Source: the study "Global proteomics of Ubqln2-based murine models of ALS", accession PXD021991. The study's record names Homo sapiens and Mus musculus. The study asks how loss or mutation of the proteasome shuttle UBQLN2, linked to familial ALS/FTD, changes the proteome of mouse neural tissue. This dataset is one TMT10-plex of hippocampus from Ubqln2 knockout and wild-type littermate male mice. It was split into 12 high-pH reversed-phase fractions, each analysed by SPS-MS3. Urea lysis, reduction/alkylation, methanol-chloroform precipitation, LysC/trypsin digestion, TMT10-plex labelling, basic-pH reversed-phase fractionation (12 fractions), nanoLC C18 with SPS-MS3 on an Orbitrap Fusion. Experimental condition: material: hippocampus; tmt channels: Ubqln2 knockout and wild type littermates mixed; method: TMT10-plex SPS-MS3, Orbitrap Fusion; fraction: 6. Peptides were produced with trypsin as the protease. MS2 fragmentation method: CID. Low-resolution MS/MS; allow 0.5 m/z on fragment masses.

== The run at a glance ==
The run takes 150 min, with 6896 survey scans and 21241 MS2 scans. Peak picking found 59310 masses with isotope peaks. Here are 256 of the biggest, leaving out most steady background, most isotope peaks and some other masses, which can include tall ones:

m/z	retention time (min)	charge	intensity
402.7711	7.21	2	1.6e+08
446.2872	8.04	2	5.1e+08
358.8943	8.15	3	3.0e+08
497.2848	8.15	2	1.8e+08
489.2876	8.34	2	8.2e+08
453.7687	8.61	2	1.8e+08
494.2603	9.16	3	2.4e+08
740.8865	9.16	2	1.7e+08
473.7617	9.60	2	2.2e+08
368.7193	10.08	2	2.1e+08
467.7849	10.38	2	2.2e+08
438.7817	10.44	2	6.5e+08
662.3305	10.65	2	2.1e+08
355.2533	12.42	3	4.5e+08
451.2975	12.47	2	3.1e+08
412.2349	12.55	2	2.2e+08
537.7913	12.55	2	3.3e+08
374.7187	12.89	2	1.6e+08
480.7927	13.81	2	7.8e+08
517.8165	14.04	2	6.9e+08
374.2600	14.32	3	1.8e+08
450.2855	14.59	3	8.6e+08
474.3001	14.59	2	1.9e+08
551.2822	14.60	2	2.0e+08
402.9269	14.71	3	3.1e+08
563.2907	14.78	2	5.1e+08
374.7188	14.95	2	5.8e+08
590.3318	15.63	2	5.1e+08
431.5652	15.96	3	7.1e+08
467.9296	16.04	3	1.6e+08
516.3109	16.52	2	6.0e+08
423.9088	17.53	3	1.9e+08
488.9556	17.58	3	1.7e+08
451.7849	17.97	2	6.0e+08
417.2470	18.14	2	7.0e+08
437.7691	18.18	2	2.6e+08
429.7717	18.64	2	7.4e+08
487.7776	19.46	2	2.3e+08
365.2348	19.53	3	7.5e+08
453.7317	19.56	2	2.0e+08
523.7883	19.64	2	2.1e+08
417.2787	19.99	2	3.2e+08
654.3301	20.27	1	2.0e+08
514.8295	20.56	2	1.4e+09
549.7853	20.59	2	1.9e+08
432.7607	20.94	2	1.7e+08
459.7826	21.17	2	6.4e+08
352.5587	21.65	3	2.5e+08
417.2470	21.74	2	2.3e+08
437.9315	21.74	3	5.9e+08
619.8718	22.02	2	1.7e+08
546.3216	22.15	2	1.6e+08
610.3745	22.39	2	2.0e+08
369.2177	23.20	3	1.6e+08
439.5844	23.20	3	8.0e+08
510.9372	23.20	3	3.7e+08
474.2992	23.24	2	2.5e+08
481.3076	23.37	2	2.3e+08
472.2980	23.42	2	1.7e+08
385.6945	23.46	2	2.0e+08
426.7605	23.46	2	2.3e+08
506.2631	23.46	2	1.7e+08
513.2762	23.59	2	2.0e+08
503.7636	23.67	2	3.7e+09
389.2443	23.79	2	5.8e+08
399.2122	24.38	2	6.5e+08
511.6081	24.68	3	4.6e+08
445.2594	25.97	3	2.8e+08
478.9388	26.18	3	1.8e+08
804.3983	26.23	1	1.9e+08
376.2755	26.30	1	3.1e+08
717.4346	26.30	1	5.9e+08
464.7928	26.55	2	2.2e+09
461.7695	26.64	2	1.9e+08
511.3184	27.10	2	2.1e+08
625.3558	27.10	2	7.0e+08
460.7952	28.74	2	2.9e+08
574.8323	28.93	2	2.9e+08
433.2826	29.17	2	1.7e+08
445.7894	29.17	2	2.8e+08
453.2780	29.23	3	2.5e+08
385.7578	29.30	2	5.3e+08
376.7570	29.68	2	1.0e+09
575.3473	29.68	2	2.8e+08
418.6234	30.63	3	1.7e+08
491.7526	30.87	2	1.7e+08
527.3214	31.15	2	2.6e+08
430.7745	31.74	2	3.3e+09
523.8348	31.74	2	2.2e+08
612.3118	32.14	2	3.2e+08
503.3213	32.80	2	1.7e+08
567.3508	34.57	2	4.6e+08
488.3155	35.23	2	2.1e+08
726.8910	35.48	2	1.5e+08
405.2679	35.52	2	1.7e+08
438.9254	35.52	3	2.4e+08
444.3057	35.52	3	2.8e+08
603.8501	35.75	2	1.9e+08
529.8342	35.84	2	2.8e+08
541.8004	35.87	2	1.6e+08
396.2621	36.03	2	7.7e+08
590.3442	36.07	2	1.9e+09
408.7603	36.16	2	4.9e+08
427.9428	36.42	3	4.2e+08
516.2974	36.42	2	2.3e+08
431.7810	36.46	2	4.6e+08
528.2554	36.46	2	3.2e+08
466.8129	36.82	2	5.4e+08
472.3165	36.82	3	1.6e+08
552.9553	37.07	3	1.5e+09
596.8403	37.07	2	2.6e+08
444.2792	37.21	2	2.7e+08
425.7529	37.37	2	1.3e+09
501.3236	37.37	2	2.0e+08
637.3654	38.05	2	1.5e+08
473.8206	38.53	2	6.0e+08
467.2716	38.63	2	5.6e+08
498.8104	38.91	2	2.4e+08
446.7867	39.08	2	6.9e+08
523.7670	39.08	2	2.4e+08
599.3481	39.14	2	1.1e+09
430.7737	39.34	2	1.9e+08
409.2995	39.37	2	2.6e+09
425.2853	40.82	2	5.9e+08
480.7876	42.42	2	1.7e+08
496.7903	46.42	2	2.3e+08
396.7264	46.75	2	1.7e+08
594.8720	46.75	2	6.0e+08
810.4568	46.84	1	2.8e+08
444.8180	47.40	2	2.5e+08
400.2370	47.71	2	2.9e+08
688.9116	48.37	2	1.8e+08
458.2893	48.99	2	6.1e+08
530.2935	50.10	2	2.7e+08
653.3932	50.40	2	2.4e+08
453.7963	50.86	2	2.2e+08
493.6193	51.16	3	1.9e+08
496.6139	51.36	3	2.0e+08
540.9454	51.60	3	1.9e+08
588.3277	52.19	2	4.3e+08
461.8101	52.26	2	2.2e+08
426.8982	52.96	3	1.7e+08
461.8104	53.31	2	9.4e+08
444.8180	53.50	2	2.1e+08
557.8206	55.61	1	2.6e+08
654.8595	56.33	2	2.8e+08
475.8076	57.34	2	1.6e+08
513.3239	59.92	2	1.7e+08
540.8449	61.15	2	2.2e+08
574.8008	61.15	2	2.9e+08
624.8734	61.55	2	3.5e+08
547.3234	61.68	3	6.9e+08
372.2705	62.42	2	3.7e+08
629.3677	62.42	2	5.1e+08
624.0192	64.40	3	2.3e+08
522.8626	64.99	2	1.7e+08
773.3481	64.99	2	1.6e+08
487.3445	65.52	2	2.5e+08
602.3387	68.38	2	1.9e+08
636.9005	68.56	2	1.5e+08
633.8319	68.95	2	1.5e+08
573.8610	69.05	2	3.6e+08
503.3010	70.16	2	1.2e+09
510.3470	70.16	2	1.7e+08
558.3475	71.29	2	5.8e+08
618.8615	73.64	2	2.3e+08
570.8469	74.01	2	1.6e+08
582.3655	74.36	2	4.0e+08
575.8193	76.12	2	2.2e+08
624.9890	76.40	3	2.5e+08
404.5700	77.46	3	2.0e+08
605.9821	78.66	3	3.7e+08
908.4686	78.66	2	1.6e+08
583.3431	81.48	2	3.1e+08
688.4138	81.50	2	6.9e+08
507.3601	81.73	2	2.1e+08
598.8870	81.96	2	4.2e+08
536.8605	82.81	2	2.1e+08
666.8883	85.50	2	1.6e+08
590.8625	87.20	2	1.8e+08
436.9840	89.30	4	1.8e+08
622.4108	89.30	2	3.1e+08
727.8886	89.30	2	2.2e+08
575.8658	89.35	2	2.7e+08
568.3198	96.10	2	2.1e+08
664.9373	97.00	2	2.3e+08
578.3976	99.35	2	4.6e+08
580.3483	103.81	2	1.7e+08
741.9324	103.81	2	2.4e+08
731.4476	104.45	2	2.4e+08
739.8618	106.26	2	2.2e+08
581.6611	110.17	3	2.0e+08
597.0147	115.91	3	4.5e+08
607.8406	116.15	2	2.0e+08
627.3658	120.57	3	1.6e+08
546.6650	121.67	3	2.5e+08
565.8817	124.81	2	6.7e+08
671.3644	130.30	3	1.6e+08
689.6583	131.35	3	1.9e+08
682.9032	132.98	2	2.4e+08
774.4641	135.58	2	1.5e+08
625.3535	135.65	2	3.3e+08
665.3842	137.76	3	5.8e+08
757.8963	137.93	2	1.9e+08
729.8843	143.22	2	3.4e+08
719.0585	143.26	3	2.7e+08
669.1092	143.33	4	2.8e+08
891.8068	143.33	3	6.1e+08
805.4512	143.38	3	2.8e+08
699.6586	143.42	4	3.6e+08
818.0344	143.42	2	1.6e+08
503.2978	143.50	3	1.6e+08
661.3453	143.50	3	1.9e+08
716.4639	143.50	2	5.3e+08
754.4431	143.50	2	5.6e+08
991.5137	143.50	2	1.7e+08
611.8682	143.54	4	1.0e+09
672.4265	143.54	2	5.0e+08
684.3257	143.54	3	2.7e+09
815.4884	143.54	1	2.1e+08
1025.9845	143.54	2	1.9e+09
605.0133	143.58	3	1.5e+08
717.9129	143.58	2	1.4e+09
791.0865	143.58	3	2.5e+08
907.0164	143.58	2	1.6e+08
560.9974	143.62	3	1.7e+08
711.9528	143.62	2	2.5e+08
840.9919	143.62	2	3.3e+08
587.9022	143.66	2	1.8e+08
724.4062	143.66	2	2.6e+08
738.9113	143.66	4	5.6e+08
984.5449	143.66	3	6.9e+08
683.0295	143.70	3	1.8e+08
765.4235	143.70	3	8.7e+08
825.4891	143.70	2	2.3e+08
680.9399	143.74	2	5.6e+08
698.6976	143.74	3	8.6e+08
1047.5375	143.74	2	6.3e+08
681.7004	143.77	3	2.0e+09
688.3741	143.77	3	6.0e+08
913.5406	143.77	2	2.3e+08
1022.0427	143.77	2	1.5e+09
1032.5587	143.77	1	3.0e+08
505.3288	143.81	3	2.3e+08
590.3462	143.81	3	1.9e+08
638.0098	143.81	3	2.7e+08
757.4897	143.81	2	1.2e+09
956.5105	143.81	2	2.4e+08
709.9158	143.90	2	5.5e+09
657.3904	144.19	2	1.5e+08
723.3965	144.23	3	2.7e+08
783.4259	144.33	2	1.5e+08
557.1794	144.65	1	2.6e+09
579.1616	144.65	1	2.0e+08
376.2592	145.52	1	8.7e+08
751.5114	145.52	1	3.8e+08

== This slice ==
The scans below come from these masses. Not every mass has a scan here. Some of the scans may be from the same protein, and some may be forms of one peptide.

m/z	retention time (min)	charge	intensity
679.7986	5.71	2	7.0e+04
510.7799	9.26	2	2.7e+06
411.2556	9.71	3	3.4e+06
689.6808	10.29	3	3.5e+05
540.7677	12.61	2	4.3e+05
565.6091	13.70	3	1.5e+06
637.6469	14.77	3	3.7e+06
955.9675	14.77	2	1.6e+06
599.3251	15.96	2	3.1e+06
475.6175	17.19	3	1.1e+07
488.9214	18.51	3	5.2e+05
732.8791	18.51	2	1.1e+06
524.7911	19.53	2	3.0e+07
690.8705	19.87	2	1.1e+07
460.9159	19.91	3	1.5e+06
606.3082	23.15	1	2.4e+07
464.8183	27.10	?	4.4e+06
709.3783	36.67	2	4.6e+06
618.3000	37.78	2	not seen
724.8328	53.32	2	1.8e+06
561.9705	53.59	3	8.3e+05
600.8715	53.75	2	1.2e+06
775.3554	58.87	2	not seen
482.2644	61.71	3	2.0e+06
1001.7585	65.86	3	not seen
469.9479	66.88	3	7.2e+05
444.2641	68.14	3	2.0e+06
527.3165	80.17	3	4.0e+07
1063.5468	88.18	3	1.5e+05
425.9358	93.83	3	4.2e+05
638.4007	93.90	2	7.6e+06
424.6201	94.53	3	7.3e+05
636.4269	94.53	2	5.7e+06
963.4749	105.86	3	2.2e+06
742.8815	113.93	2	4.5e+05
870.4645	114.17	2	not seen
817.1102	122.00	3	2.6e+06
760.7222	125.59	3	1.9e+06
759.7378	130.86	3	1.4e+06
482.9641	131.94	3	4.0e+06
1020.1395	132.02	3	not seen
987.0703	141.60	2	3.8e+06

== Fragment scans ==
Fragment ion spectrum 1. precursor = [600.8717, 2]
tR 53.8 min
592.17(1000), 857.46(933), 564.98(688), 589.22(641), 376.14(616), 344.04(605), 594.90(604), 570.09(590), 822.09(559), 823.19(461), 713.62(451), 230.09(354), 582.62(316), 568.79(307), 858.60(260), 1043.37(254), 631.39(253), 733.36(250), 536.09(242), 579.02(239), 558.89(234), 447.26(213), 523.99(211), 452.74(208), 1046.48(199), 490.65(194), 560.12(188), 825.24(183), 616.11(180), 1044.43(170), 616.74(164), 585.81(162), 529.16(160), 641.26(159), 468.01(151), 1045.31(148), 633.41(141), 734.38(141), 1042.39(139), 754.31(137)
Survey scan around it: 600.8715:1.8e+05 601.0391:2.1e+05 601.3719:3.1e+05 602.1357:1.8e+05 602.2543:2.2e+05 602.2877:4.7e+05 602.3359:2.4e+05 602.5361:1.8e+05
Peptide: (tmt)-NPEALAK(tmt) (95%)
Peak identities:
y1	376.14
y2	447.26
y4	631.39
y6	857.46
b1	344.04
b3	570.09
b4	641.26
b5	754.31
b6	825.24
parent-18^2	592.17
y6 isotope	858.60

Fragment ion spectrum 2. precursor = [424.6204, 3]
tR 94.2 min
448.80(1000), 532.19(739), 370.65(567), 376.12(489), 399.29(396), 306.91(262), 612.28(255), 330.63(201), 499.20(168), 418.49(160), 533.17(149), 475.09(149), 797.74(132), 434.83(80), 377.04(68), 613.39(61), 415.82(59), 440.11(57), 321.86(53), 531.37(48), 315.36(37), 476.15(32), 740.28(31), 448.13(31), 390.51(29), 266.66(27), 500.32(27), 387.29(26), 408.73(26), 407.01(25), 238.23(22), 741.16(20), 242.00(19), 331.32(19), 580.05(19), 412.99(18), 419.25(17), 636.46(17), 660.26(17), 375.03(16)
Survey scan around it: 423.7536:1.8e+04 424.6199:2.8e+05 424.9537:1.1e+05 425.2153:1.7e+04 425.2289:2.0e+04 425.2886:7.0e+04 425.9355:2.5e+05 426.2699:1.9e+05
Peptide: (tmt)-VVAIQGVK(tmt) (99%)
Peak identities:
y1	376.12
y2	475.09
y2^2	238.23
y3	532.19
y3^2	266.66
y4	660.26
y4^2	330.63
y5^2	387.29
b3	499.20
b4	612.28
b4^2	306.91
b5	740.28
b5^2	370.65
b6^2	399.29
b7^2	448.80
parent-18^3	418.49
y1 isotope	377.04
y2 isotope	476.15
b3 isotope	500.32
y3 isotope	533.17
b4 isotope	613.39

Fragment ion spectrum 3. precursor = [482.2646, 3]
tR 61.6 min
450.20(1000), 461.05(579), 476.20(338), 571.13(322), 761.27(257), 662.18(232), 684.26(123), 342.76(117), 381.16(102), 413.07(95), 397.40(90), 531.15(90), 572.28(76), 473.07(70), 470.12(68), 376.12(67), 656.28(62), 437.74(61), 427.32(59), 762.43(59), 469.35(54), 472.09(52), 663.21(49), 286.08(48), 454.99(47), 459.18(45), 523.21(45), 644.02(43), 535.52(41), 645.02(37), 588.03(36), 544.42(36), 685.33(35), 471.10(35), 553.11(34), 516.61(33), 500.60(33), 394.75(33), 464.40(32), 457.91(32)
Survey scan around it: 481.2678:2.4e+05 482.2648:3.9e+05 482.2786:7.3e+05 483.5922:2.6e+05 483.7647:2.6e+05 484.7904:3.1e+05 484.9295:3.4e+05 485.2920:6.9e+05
Peptide: (tmt)-DSVMVLSATHR (99%)
Peak identities:
y3	413.07
y5	571.13
y5^2	286.08
y6	684.26
y6^2	342.76
b3	531.15
b4	662.18
b5	761.27
b5^2	381.16
b8^2	516.61
parent-18^3	476.20
y5 isotope	572.28
b4 isotope	663.21
y6 isotope	685.33
b5 isotope	762.43

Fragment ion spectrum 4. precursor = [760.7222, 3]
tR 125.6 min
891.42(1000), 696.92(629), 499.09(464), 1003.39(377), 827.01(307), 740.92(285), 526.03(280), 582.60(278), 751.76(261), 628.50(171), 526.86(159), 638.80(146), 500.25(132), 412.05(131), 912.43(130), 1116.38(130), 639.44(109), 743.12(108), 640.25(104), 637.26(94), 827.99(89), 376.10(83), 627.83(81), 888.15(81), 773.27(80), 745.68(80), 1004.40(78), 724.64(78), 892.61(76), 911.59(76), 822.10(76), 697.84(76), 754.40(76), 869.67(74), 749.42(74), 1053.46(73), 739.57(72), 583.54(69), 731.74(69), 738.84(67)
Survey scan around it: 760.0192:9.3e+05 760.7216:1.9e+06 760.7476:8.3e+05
Peptide: (tmt)-EHQQALDILDMEEPINR (99%)
Peak identities:
y4	499.09
y7	888.15
y8	1003.39
y9	1116.38
b5^2	412.05
b7^2	526.03
b8^2	582.60
b9^2	639.44
b10^2	696.92
b12^2	827.01
b13^2	891.42
b16^2	1053.46
y4 isotope	500.25
y8 isotope	1004.40

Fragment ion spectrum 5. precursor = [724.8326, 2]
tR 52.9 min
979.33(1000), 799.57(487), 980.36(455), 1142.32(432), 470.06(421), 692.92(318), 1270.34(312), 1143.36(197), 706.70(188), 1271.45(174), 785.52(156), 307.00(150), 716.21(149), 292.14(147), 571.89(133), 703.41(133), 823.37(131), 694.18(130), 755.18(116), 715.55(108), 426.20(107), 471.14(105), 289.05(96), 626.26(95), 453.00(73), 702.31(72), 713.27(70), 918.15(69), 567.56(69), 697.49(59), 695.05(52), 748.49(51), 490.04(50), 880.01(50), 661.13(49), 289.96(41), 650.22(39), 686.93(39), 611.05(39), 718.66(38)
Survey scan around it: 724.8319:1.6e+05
Peptide: (tmt)-AETYEGVYQC(cam) (99%)
Peak identities:
y2	307.00
y3	470.06
y5	626.26
y6	755.18
y7	918.15
b4	694.18
b5	823.37
b7	979.33
b8	1142.32
b9	1270.34
y2-18	289.05
y3-17	453.00
parent-18^2	715.55
y3 isotope	471.14
b4 isotope	695.05
b7 isotope	980.36
b8 isotope	1143.36
b9 isotope	1271.45

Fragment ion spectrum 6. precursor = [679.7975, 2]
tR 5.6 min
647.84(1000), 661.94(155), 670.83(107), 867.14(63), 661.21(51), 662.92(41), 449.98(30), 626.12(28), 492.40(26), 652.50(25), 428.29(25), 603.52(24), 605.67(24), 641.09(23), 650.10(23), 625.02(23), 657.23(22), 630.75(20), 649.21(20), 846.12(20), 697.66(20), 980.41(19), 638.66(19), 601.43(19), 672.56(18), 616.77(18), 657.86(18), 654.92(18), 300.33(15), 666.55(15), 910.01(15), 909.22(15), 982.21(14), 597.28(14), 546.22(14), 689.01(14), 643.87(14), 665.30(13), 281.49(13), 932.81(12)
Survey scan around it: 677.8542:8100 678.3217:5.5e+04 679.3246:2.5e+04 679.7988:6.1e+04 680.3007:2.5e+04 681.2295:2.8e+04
Peptide: (tmt)-M(ox)DQC(cam)ESSTR (90%)
Peak identities:
y4	449.98
y7	867.14
parent-18^2	670.83

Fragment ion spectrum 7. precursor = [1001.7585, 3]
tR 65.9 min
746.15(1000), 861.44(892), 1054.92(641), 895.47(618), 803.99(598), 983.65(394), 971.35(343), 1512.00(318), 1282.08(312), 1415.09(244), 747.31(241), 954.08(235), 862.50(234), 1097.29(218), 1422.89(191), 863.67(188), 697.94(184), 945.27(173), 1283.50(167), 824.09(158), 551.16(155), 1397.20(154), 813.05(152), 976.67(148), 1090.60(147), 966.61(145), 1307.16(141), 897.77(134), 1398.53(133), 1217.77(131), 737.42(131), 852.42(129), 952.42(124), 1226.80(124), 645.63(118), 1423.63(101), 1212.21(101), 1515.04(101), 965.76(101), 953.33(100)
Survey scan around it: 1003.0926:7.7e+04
Peptide: (tmt)-RYEPYGMYSDDDANSDASSVC(cam)SER (90%)
Peak identities:
y4	551.16
y7	824.09
y8	895.47
y10	1097.29
y12	1282.08
y13	1397.20
b8^2	645.63
b10^2	746.15
b11^2	803.99
b12^2	861.44
b14^2	954.08
b16^2	1054.92
b17^2	1090.60
b20^2	1226.80
b21^2	1307.16
b23^2	1415.09
b12-18^2	852.42
b20-18^2	1217.77
b14-17^2 or b14-18^2	945.27

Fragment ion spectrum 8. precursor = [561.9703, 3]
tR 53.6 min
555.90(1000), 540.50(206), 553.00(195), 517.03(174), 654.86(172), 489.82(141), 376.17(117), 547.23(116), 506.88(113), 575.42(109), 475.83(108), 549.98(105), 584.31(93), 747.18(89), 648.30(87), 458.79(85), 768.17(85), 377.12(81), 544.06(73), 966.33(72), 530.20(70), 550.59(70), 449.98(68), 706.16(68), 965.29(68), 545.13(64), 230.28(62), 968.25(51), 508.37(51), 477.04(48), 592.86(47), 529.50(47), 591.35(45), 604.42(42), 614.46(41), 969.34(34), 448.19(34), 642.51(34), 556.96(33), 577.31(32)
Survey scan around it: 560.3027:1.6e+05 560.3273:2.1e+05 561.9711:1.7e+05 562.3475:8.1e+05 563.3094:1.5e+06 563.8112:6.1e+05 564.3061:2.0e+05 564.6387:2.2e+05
Peptide: (tmt)-DGDPPGPIDNTK(tmt) (99%)
Peak identities:
y1	376.17
y3	591.35
y4	706.16
y6^2	458.79
y9^2	584.31
b3	517.03
b6	768.17
b8^2	489.82
b9^2	547.23
b10^2	604.42
b11^2	654.86
y9-18^2	575.42
parent-18^3	555.90

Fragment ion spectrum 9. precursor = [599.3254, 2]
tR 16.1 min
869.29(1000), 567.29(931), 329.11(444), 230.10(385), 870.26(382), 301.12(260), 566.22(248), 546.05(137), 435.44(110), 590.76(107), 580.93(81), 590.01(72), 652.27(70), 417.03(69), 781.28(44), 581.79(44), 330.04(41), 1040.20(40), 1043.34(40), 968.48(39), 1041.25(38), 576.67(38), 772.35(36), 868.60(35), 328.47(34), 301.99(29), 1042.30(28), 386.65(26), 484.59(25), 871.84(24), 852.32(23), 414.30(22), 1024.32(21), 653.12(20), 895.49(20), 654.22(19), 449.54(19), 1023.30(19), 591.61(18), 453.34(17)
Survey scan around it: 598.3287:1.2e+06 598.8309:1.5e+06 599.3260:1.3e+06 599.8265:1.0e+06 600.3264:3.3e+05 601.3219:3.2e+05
Peptide: (tmt)-VPPEENQR (99%)
Peak identities:
y3	417.03
y4	546.05
y6	772.35
y6^2	386.65
y7	869.29
y7^2	435.44
b1	329.11
b4	652.27
b5	781.28
y7-17	852.32
a1	301.12
b4 isotope	653.12
y7 isotope	870.26

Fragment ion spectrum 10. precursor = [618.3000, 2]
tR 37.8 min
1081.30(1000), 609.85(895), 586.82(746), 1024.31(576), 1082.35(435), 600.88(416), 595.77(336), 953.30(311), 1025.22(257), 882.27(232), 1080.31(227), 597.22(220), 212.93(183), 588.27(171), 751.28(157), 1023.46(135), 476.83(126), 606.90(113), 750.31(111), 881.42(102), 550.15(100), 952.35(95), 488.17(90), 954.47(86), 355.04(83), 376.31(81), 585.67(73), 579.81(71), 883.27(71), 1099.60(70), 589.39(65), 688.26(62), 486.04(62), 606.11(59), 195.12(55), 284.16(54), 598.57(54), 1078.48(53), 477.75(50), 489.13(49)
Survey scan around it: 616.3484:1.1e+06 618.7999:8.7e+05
Peptide: (tmt)-EEVYMAAGH (99%)
Peak identities:
y2	212.93
y3	284.16
y4	355.04
y5	486.04
b2	488.17
b4	750.31
b5	881.42
b6	952.35
b7	1023.46
b8	1080.31
y2-18	195.12

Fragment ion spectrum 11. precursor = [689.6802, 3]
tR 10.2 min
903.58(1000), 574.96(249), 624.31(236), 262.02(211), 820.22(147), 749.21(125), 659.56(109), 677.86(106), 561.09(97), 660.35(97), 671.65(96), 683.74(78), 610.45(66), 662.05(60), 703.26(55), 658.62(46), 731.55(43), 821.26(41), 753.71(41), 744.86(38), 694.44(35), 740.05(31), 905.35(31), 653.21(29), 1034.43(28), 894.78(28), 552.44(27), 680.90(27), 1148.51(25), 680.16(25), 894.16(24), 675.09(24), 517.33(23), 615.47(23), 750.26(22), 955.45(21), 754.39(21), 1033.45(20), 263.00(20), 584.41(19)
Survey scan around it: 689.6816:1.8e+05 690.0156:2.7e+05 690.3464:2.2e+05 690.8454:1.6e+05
Peptide: (tmt)-RQSSGSTTNVASTPSDSR (90%)
Peak identities:
y2	262.02
y5	561.09
y7	749.21
y8	820.22
y10	1033.45
y10^2	517.33
b8	1034.43
b9	1148.51
b9^2	574.96
b10^2	624.31
b11^2	659.56
b12^2	703.26
b13^2	753.71
b16^2	903.58
b13-18^2	744.86
a7	905.35
y7 isotope	750.26
y8 isotope	821.26

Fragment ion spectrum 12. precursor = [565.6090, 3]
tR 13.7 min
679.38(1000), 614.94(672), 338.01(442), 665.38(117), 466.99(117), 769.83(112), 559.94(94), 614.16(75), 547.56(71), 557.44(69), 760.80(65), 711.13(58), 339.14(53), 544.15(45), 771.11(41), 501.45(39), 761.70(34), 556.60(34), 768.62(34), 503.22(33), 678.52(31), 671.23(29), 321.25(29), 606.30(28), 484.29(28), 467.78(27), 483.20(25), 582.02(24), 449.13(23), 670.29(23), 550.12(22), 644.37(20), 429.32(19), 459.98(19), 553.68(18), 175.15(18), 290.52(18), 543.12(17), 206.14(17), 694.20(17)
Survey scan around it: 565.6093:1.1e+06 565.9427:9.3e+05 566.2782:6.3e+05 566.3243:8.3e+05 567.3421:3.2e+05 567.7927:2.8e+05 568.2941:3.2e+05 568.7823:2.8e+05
Peptide: (tmt)-NRPMQQEDEYR (99%)
Peak identities:
y2	338.01
y3	466.99
y4	582.02
y5	711.13
b7^2	557.44
b8^2	614.94
b9^2	679.38
b10^2	760.80
y3-18	449.13
b2-17	483.20

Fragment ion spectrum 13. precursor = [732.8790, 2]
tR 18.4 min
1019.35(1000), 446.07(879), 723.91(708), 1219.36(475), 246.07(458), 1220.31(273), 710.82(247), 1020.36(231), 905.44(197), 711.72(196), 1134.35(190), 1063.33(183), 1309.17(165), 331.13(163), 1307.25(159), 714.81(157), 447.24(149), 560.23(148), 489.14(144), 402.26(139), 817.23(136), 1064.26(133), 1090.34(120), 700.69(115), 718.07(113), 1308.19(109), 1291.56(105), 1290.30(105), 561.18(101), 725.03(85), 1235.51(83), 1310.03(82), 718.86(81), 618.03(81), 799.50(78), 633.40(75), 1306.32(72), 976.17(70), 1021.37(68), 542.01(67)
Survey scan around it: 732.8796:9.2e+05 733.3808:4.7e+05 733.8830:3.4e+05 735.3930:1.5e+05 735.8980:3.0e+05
Peptide: (tmt)-TASAGTVSDAEAR (99%)
Peak identities:
y2	246.07
y4	446.07
y9	905.44
y10	976.17
y11	1063.33
y12	1134.35
b1	331.13
b2	402.26
b3	489.14
b4	560.23
b6	718.07
b7	817.23
b9	1019.35
b10	1090.34
b11	1219.36
b12	1290.30
b4-18	542.01
b7-18	799.50
parent-18^2	723.91
y4 isotope	447.24
b9 isotope	1020.36
y11 isotope	1064.26
b11 isotope	1220.31

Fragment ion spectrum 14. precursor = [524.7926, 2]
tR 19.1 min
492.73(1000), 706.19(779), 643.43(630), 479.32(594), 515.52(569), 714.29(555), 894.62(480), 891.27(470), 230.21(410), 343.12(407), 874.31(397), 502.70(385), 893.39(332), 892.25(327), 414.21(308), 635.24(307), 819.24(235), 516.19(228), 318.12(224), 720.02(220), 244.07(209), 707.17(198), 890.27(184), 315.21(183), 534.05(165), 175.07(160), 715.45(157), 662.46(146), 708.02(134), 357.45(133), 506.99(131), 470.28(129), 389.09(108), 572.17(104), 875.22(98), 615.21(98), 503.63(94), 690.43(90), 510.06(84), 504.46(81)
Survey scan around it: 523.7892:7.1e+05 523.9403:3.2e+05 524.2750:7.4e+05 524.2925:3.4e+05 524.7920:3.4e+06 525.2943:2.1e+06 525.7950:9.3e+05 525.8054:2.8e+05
Peptide: (tmt)-LATGAAC(cam)R (99%)
Peak identities:
y1	175.07
y5	534.05
y6	635.24
y7	706.19
b1	343.12
b2	414.21
b4	572.17
b6	714.29
b7	874.31
y3-17	389.09
a1	315.21
parent-18^2	515.52
y7 isotope	707.17
b6 isotope	715.45
b7 isotope	875.22

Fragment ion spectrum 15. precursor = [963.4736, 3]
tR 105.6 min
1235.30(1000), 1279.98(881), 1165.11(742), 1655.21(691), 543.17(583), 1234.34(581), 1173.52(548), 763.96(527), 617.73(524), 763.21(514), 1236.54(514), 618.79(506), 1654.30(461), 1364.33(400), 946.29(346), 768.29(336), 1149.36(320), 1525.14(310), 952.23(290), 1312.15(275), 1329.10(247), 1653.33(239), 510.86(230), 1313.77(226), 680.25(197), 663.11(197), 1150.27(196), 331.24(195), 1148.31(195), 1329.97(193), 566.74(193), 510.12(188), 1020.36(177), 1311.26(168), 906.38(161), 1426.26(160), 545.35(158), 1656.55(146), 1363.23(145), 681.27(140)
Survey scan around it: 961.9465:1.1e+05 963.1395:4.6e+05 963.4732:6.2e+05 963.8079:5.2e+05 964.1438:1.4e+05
Peptide: (tmt)-YAAQENLEYNVEPQEISHPDVGR isolated at M+1 (30%); (tmt)-YAAQEN(deam)LEYNVEPQEISHPDVGR (20%); (tmt)-YAAQENLEYN(deam)VEPQEISHPDVGR (20%); (tmt)-YAAQ(deam)ENLEYNVEPQEISHPDVGR (5%)
Peak identities (top candidate):
y3	331.24
y5	543.17
y6	680.25
y11	1234.34
y11^2	617.73
b6	906.38
b7^2	510.12
b8	1148.31
b11^2	763.21
b18^2	1173.52
b21^2	1329.10
b4 or y6-17	663.11

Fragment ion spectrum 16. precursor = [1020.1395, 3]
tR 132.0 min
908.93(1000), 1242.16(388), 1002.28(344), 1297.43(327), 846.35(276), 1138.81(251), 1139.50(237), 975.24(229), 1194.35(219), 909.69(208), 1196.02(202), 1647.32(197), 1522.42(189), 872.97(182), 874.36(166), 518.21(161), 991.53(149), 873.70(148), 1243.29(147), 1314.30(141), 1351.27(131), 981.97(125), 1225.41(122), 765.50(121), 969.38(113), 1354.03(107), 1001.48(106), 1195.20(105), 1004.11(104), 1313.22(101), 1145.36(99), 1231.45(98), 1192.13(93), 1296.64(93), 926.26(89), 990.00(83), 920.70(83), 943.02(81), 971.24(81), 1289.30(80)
Peptide: (tmt)-EK(tmt)EPAEGNESSEAPS(ph)PVNAMNSFV (85%)
Peak identities:
y10	1145.36
y11	1242.16
b12^2	873.70
b13^2	908.93
b17^2	1139.50
b18^2	1196.02
b19^2	1231.45
b20^2	1297.43
b21^2	1354.03
y11-17	1225.41
y11 isotope	1243.29

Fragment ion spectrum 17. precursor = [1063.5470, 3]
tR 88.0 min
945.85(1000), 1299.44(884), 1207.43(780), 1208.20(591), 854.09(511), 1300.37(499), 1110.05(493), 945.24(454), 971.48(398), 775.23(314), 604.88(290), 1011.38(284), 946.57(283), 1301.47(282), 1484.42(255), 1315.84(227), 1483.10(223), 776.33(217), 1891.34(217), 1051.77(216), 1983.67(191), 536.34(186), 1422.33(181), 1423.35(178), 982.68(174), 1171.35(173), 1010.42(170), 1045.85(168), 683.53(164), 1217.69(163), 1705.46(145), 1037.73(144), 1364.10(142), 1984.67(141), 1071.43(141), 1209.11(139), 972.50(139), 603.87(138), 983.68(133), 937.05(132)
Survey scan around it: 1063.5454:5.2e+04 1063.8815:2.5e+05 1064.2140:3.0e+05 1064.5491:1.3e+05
Peptide: (tmt)-TEVSEPVVTQPSPSVSQPSSSQSEEK(tmt) (90%)
Peak identities:
y9	1207.43
y11	1422.33
y14	1705.46
y16^2	945.85
y23^2	1315.84
b5	775.23
b7	971.48
b9	1171.35
b10	1299.44
y19^2 or y8	1110.05
b7 isotope	972.50
b10 isotope	1300.37
y11 isotope	1423.35

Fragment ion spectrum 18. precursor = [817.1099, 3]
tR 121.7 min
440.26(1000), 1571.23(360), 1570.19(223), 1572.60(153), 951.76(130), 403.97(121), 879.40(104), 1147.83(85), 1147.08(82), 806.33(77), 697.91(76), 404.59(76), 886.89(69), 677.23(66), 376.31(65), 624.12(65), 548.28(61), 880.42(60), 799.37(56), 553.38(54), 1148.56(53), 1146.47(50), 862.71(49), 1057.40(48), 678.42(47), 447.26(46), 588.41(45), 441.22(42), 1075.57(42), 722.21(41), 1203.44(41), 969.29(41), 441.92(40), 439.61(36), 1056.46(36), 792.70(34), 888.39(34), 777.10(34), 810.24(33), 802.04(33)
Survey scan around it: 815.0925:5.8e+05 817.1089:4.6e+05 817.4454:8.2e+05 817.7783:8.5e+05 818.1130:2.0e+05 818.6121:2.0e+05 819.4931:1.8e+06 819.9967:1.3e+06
Peptide: (tmt)-ALRPPDPQAAFSYEETAK(tmt) (99%)
Peak identities:
y1	376.31
y2	447.26
y3	548.28
y4	677.23
y5	806.33
y5^2	403.97
y6	969.29
y7	1056.46
y8	1203.44
b6	879.40
b6^2	440.26
b9^2	588.41
b10^2	624.12
b14^2	886.89
b15^2	951.76
b6 isotope	880.42

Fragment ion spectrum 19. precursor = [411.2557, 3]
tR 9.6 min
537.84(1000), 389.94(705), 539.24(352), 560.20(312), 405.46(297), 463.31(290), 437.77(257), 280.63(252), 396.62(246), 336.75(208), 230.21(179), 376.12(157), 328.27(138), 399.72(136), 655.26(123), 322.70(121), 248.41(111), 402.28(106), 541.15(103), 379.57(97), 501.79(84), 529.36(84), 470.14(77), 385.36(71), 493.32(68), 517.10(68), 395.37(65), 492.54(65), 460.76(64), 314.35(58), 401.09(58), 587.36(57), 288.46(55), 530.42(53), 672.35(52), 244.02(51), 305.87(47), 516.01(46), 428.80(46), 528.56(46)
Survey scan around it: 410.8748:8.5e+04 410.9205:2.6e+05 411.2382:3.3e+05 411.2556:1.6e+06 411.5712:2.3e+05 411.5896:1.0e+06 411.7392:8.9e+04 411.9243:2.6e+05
Peptide: (tmt)-RTANPSK(tmt) (95%)
Peak identities:
y1	376.12
y2	463.31
y3	560.20
y3^2	280.63
b2^2	244.02
b4	672.35
b4^2	336.75
b5^2	385.36
b6^2	428.80
b2-17	470.14
b3-17	541.15
parent-18^3	405.46

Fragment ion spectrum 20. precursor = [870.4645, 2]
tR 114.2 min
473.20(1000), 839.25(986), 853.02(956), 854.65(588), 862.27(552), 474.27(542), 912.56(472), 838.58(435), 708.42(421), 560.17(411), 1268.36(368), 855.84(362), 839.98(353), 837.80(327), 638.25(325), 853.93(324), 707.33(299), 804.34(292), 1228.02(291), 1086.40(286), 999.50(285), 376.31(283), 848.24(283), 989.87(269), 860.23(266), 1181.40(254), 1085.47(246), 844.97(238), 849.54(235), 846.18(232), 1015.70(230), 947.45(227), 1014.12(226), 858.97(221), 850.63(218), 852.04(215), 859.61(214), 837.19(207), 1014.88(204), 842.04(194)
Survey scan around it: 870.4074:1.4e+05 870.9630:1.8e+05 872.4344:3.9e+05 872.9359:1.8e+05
Peptide: no confident match

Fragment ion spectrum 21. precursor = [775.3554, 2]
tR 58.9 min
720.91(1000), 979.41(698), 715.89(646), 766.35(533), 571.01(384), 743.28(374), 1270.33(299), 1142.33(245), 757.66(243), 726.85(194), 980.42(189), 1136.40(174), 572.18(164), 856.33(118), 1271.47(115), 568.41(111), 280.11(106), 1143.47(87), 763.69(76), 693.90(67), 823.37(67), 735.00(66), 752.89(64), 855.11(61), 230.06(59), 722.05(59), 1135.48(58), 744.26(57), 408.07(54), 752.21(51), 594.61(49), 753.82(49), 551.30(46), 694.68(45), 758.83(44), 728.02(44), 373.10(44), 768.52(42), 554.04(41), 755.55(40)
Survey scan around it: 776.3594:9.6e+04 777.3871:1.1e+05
Relative to scan 5, this peptide measures about 101.05 Da heavier. Recurring here: scan 5's b5, b7, b8 and b9. Moved by the same mass: scan 5's y2 to 408.07 (y3 here), y3 to 571.01 (y4 here), y5 to 726.85 (y6 here), y6 to 856.33 (y7 here).
Peptide: (tmt)-AETYEGVYQC(cam)T (99%)
Peak identities:
y2	280.11
y3	408.07
y4	571.01
y6	726.85
y7	856.33
b5	823.37
b7	979.41
b8	1142.33
b9	1270.33
y4-17	554.04
parent-18^2	766.35
y4 isotope	572.18
y6 isotope	728.02
b7 isotope	980.42
b8 isotope	1143.47
b9 isotope	1271.47

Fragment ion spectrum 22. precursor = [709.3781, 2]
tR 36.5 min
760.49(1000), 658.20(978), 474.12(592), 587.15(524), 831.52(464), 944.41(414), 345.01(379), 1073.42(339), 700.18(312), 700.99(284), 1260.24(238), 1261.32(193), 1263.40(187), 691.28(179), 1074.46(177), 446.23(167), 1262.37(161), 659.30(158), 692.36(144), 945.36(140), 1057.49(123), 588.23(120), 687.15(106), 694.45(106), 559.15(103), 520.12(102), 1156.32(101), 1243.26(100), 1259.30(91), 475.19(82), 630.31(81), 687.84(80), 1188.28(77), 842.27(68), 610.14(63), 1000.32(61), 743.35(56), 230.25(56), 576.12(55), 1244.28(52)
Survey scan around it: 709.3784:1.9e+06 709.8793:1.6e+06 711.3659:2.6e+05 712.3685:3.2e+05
Peptide: (tmt)-DELAPSGTGVSR (99%)
Peak identities:
y6	576.12
y8	760.49
y9	831.52
y10	944.41
y11	1073.42
b1	345.01
b2	474.12
b3	587.15
b4	658.20
b6	842.27
b8	1000.32
b9	1057.49
b10	1156.32
y8-17	743.35
a2	446.23
a4	630.31
a3 or y6-17	559.15
parent-18^2	700.18
b2 isotope	475.19
b3 isotope	588.23
b4 isotope	659.30
y10 isotope	945.36
y11 isotope	1074.46

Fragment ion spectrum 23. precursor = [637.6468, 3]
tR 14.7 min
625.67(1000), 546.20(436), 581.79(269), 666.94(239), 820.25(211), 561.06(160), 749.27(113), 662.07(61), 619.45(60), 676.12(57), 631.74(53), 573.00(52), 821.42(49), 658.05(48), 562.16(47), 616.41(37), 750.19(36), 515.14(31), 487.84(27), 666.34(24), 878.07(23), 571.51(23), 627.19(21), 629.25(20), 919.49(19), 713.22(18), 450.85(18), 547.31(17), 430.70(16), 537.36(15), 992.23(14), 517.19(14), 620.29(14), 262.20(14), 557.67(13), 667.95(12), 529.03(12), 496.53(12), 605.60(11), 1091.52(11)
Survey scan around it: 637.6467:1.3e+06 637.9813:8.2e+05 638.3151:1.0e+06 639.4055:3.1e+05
Against scan 11, the neutral mass is about 156.10 Da lighter. Shared peaks include that scan's y5, y7 and y8. Shifted by that mass, divided by the ion's charge: scan 11's b10^2 to 546.20 (b9^2 here), b11^2 to 581.79 (b10^2 here), b12^2 to 625.67 (b11^2 here).
Peptide: (tmt)-QSSGSTTNVASTPSDSR (99%)
Peak identities:
y5	561.06
y6	662.07
y7	749.27
y8	820.25
b5	676.12
b9^2	546.20
b10^2	581.79
b11^2	625.67
b3-17	515.14
b5-18	658.05
b12-18^2	666.94
parent-18^3	631.74
y5 isotope	562.16
y7 isotope	750.19
y8 isotope	821.42

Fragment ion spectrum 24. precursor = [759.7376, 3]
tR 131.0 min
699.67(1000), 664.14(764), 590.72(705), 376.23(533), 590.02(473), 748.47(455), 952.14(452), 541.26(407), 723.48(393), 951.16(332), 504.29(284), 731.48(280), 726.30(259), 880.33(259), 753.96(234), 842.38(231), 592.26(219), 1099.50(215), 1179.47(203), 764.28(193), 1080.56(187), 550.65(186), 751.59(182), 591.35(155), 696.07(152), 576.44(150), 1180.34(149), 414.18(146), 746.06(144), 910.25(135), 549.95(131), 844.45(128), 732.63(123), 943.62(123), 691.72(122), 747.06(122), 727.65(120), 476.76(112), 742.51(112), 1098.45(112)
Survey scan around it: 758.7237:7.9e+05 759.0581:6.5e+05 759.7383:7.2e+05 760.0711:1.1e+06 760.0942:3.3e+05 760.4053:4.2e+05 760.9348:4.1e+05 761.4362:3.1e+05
Peptide: (tmt)-AITPNPEQVFAEC(cam)SQK(tmt) (99%)
Peak identities:
y1	376.23
y2	504.29
y3	591.35
y5	880.33
y7	1098.45
y7^2	549.95
y10^2	727.65
b2	414.18
b5	726.30
b8	1080.56
b8^2	541.26
b9	1179.47
b9^2	590.72
b10^2	664.14
b11^2	699.67
b12^2	764.28
y6 or b15^2	951.16
parent-18^3	753.96
b9 isotope	1180.34

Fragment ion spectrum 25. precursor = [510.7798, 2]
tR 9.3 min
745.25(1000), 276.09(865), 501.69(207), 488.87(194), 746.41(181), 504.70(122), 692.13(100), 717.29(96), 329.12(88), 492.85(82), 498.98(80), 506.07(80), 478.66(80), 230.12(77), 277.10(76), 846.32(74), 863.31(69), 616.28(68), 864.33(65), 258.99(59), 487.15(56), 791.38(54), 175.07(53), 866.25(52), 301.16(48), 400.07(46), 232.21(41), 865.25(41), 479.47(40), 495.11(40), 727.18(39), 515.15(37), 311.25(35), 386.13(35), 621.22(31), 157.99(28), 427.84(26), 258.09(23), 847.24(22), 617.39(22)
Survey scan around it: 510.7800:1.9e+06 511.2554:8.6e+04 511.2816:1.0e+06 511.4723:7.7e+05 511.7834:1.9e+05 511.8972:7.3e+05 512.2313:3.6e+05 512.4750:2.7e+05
Peptide: (tmt)-VGETETR (98%)
Peak identities:
y1	175.07
y2	276.09
y4	506.07
y6	692.13
b1	329.12
b2	386.13
b3	515.15
b4	616.28
b5	745.25
b6	846.32
y1-17	157.99
y2-18	258.09
y2-17	258.99
a1	301.16
a3	487.15
a5	717.29
parent-18^2	501.69
b4 isotope	617.39
b5 isotope	746.41
b6 isotope	847.24

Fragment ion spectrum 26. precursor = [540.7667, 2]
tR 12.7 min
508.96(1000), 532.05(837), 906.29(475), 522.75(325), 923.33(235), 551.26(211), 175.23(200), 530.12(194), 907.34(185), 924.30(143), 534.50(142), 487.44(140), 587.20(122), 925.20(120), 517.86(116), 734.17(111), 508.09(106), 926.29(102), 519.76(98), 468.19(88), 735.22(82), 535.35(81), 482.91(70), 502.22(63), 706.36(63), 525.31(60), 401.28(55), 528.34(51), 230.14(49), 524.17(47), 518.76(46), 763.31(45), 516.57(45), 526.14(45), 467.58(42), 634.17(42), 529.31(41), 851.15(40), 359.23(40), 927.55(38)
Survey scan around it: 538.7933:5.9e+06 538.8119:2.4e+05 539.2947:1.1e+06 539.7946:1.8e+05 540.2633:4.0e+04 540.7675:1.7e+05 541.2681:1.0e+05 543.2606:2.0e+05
Peptide: (tmt)-GNEGFGDR (95%)
Peak identities:
y1	175.23
y5	551.26
b2	401.28
b3	530.12
b4	587.20
b5	734.17
b7	906.29
a3	502.22
a5	706.36
a6	763.31
parent-18^2	532.05
b7 isotope	907.34

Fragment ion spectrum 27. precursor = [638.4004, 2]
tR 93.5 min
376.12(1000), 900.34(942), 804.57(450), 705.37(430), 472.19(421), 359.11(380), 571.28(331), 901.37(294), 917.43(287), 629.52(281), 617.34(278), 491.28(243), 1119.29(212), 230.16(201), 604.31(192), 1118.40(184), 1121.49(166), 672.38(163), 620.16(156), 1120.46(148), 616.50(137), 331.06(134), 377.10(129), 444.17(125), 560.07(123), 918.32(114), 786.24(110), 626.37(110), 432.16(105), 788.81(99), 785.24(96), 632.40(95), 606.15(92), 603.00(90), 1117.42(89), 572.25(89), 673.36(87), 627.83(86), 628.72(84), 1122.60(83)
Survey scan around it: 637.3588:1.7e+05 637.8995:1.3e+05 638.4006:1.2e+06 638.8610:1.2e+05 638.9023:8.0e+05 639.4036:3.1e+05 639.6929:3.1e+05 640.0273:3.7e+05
Peptide: (tmt)-EIVTLDK(tmt) (99%)
Peak identities:
y1	376.12
y2	491.28
y3	604.31
y4	705.37
y5	804.57
y6	917.43
b1	359.11
b2	472.19
b3	571.28
b4	672.38
b6	900.34
a1	331.06
a2	444.17
parent-18^2	629.52
y1 isotope	377.10
b3 isotope	572.25
b4 isotope	673.36
b6 isotope	901.37
y6 isotope	918.32

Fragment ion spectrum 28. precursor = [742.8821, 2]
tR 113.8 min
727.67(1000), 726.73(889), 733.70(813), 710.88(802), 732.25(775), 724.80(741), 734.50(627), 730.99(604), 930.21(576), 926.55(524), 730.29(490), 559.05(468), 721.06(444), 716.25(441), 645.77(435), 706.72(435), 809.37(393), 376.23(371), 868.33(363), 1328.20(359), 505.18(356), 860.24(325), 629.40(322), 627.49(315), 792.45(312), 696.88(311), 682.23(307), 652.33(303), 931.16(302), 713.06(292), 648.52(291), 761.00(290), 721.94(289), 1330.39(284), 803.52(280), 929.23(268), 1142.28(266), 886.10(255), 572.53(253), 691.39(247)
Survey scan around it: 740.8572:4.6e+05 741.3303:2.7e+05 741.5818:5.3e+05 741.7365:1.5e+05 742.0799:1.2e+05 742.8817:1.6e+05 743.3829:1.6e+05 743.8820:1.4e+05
Peptide: (tmt)-LC(cam)NSVFSMAAR (90%)
Peak identities:
y6	682.23
y8	868.33
y10	1142.28
b5	803.52
parent-18^2	733.70

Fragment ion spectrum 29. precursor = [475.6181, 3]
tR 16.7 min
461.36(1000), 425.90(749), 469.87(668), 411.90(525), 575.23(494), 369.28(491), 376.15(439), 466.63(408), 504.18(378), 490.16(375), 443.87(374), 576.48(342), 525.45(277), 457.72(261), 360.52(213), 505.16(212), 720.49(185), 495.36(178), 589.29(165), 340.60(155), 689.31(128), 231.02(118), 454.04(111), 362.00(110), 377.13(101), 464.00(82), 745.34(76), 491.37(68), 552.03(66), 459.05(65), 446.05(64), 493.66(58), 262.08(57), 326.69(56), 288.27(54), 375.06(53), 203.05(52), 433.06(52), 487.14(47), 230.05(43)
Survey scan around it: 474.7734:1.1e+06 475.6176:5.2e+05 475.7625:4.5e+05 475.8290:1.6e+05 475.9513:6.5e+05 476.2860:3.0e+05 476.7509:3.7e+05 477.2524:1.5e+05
Peptide: (tmt)-QHGQGLAQK(tmt) (99%)
Peak identities:
y1	376.15
y2	504.18
y3	575.23
y3^2	288.27
y5	745.34
b2	495.36
b3	552.03
b4^2	340.60
b5^2	369.28
b6^2	425.90
b7^2	461.36
b8^2	525.45
y2-17	487.14
parent-18^3	469.87
y1 isotope	377.13

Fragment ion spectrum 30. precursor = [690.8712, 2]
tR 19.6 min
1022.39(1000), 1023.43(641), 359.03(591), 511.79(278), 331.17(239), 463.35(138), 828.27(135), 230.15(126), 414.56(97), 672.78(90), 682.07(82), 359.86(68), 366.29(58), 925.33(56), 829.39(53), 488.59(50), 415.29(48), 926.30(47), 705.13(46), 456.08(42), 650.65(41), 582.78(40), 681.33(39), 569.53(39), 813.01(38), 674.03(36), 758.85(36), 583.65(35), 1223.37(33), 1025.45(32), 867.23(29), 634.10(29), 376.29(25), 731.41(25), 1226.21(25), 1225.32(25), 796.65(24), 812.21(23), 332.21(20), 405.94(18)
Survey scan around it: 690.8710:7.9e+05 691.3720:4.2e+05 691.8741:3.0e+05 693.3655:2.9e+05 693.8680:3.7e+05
Peptide: (tmt)-EPPPPPSSSTR (98%)
Peak identities:
y6	634.10
y7^2	366.29
y8	828.27
y8^2	414.56
y9	925.33
y9^2	463.35
y10	1022.39
y10^2	511.79
b1	359.03
b2	456.08
a1	331.17
parent-18^2	682.07
b1 isotope	359.86
y8 isotope	829.39
y10 isotope	1023.43

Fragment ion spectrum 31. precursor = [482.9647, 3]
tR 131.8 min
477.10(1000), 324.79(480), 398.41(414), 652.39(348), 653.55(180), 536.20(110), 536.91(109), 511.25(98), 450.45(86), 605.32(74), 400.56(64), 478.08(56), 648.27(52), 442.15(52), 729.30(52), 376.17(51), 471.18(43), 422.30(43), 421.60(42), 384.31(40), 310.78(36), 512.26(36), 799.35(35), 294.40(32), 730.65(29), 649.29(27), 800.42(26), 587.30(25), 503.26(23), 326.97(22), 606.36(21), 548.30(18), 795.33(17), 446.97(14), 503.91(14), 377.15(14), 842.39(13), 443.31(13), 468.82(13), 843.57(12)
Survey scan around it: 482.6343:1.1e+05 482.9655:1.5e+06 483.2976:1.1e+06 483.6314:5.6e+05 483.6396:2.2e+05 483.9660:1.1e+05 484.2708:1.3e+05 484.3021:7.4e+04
Peptide: (tmt)-APLHFPIPAVR (99%)
Peak identities:
y4	442.15
y6	652.39
y7	799.35
b3	511.25
b4	648.27
b4^2	324.79
b5	795.33
b5^2	398.41
b7^2	503.26
b9^2	587.30
parent-18^3	477.10
y4 isotope	443.31
b3 isotope	512.26
b4 isotope	649.29
y6 isotope	653.55

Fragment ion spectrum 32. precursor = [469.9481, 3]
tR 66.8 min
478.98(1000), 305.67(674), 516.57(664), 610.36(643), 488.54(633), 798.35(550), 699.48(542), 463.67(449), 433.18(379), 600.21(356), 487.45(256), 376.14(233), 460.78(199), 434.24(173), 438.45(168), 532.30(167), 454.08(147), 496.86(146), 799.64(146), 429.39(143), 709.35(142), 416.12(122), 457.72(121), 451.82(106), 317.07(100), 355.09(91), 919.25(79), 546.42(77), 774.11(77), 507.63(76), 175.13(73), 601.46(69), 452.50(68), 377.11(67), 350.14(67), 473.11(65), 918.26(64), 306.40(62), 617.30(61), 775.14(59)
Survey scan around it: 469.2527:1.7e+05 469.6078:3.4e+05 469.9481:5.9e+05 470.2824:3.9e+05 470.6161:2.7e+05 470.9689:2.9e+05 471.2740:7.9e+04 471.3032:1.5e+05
Peptide: (tmt)-DVGVVVHGVAAR (99%)
Peak identities:
y1	175.13
y3	317.07
y4	416.12
y6	610.36
y6^2	305.67
y7	709.35
y7^2	355.09
y9^2	454.08
y11^2	532.30
b4	600.21
b5^2	350.14
b6	798.35
b8^2	496.86
b9^2	546.42
b11^2	617.30

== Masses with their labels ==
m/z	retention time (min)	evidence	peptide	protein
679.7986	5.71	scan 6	(tmt)-M(ox)DQC(cam)ESSTR	Aplp1
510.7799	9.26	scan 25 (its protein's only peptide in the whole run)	(tmt)-VGETETR	Dcaf7 (rests on one peptide)
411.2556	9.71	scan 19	(tmt)-RTANPSK(tmt)	Clint1
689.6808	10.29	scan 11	(tmt)-RQSSGSTTNVASTPSDSR	a variant or close relative of Clasp1
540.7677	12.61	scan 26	(tmt)-GNEGFGDR	Rb1cc1
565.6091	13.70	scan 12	(tmt)-NRPMQQEDEYR	Atg2b
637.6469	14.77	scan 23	(tmt)-QSSGSTTNVASTPSDSR	a variant or close relative of Clasp1
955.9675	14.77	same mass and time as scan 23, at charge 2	(tmt)-QSSGSTTNVASTPSDSR	a variant or close relative of Clasp1
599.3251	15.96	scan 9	(tmt)-VPPEENQR	Cacna1a
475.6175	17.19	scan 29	(tmt)-QHGQGLAQK(tmt)	Plxnb1
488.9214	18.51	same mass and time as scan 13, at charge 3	(tmt)-TASAGTVSDAEAR	Raph1
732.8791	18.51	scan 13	(tmt)-TASAGTVSDAEAR	Raph1
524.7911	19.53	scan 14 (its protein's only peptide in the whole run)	(tmt)-LATGAAC(cam)R	Hdac6 (rests on one peptide)
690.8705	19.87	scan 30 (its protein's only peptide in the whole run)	(tmt)-EPPPPPSSSTR	Ocrl (rests on one peptide)
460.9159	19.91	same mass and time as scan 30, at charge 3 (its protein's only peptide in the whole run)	(tmt)-EPPPPPSSSTR	Ocrl (rests on one peptide)
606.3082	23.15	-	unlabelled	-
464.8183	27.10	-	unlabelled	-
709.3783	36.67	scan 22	(tmt)-DELAPSGTGVSR	Aplp1
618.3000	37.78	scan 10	(tmt)-EEVYMAAGH	Elfn2
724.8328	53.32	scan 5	(tmt)-AETYEGVYQC(cam)	Nrcam
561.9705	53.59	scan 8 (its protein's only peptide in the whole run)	(tmt)-DGDPPGPIDNTK(tmt)	Usp33 (rests on one peptide)
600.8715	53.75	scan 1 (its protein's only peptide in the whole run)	(tmt)-NPEALAK(tmt)	Cry2 (or a close relative) (rests on one peptide)
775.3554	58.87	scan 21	(tmt)-AETYEGVYQC(cam)T	Nrcam
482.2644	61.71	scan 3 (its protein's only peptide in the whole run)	(tmt)-DSVMVLSATHR	Prkab2 (rests on one peptide)
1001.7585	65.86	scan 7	(tmt)-RYEPYGMYSDDDANSDASSVC(cam)SER	Clasp1
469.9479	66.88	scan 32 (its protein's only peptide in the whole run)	(tmt)-DVGVVVHGVAAR	Pld2 (rests on one peptide)
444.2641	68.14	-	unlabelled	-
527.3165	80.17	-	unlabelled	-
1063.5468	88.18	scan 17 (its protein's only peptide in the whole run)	(tmt)-TEVSEPVVTQPSPSVSQPSSSQSEEK(tmt)	Zfand5 (rests on one peptide)
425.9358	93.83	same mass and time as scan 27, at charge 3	(tmt)-EIVTLDK(tmt)	Elfn2 (or a close relative)
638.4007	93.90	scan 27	(tmt)-EIVTLDK(tmt)	Elfn2 (or a close relative)
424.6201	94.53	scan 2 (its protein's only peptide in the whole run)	(tmt)-VVAIQGVK(tmt)	Fgf14 (or a close relative) (rests on one peptide)
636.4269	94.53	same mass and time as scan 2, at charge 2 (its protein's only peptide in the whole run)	(tmt)-VVAIQGVK(tmt)	Fgf14 (or a close relative) (rests on one peptide)
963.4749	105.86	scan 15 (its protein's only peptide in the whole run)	(tmt)-YAAQENLEYNVEPQEISHPDVGR isolated at M+1 (only a guess)	Fbxo21, if the peptide is right (rests on one peptide)
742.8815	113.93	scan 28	(tmt)-LC(cam)NSVFSMAAR	Zzef1
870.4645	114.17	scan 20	unlabelled	-
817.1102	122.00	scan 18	(tmt)-ALRPPDPQAAFSYEETAK(tmt)	Plxnb1
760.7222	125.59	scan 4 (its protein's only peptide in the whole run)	(tmt)-EHQQALDILDMEEPINR	Cdc16 (rests on one peptide)
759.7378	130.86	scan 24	(tmt)-AITPNPEQVFAEC(cam)SQK(tmt)	Zzef1
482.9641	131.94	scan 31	(tmt)-APLHFPIPAVR	Atg2b
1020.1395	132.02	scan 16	(tmt)-EK(tmt)EPAEGNESSEAPS(ph)PVNAMNSFV	Nrcam
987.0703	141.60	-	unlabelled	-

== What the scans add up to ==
- Scans 5, 16 and 21: 3 peptides of Neuronal cell adhesion molecule (Nrcam, Q810U4). These scans cover residues 108-118 and 1233-1256 of its 1256 residues.
- Scans 6 and 22: 2 peptides of Amyloid beta precursor like protein 1 (Aplp1, Q03157). These scans cover residues 164-172 and 572-583 of its 654 residues.
- Scans 7, 11 and 23: 3 peptides of CLIP-associating protein 1 (Clasp1, Q80TV8) or of its close relatives.
- Scans 10 and 27: 2 peptides of Protein phosphatase 1 regulatory subunit 29 (Elfn2, Q68FM6). These scans cover residues 344-350 and 785-793 of its 823 residues. 1 of the peptides could also come from a close relative.
- Scans 12 and 31: 2 peptides of Autophagy-related protein 2 homolog B (Atg2b, Q80XK6). These scans cover residues 355-365 and 1536-1546 of its 2075 residues.
- Scans 18 and 29: 2 peptides of Plexin-B1 (Plxnb1, Q8CJH3). These scans cover residues 188-205 and 1291-1299 of its 2119 residues.
- Scans 24 and 28: 2 peptides of Zinc finger ZZ-type and EF-hand domain-containing protein 1 (Zzef1, Q5SSH7). These scans cover residues 1025-1035 and 2064-2079 of its 2924 residues.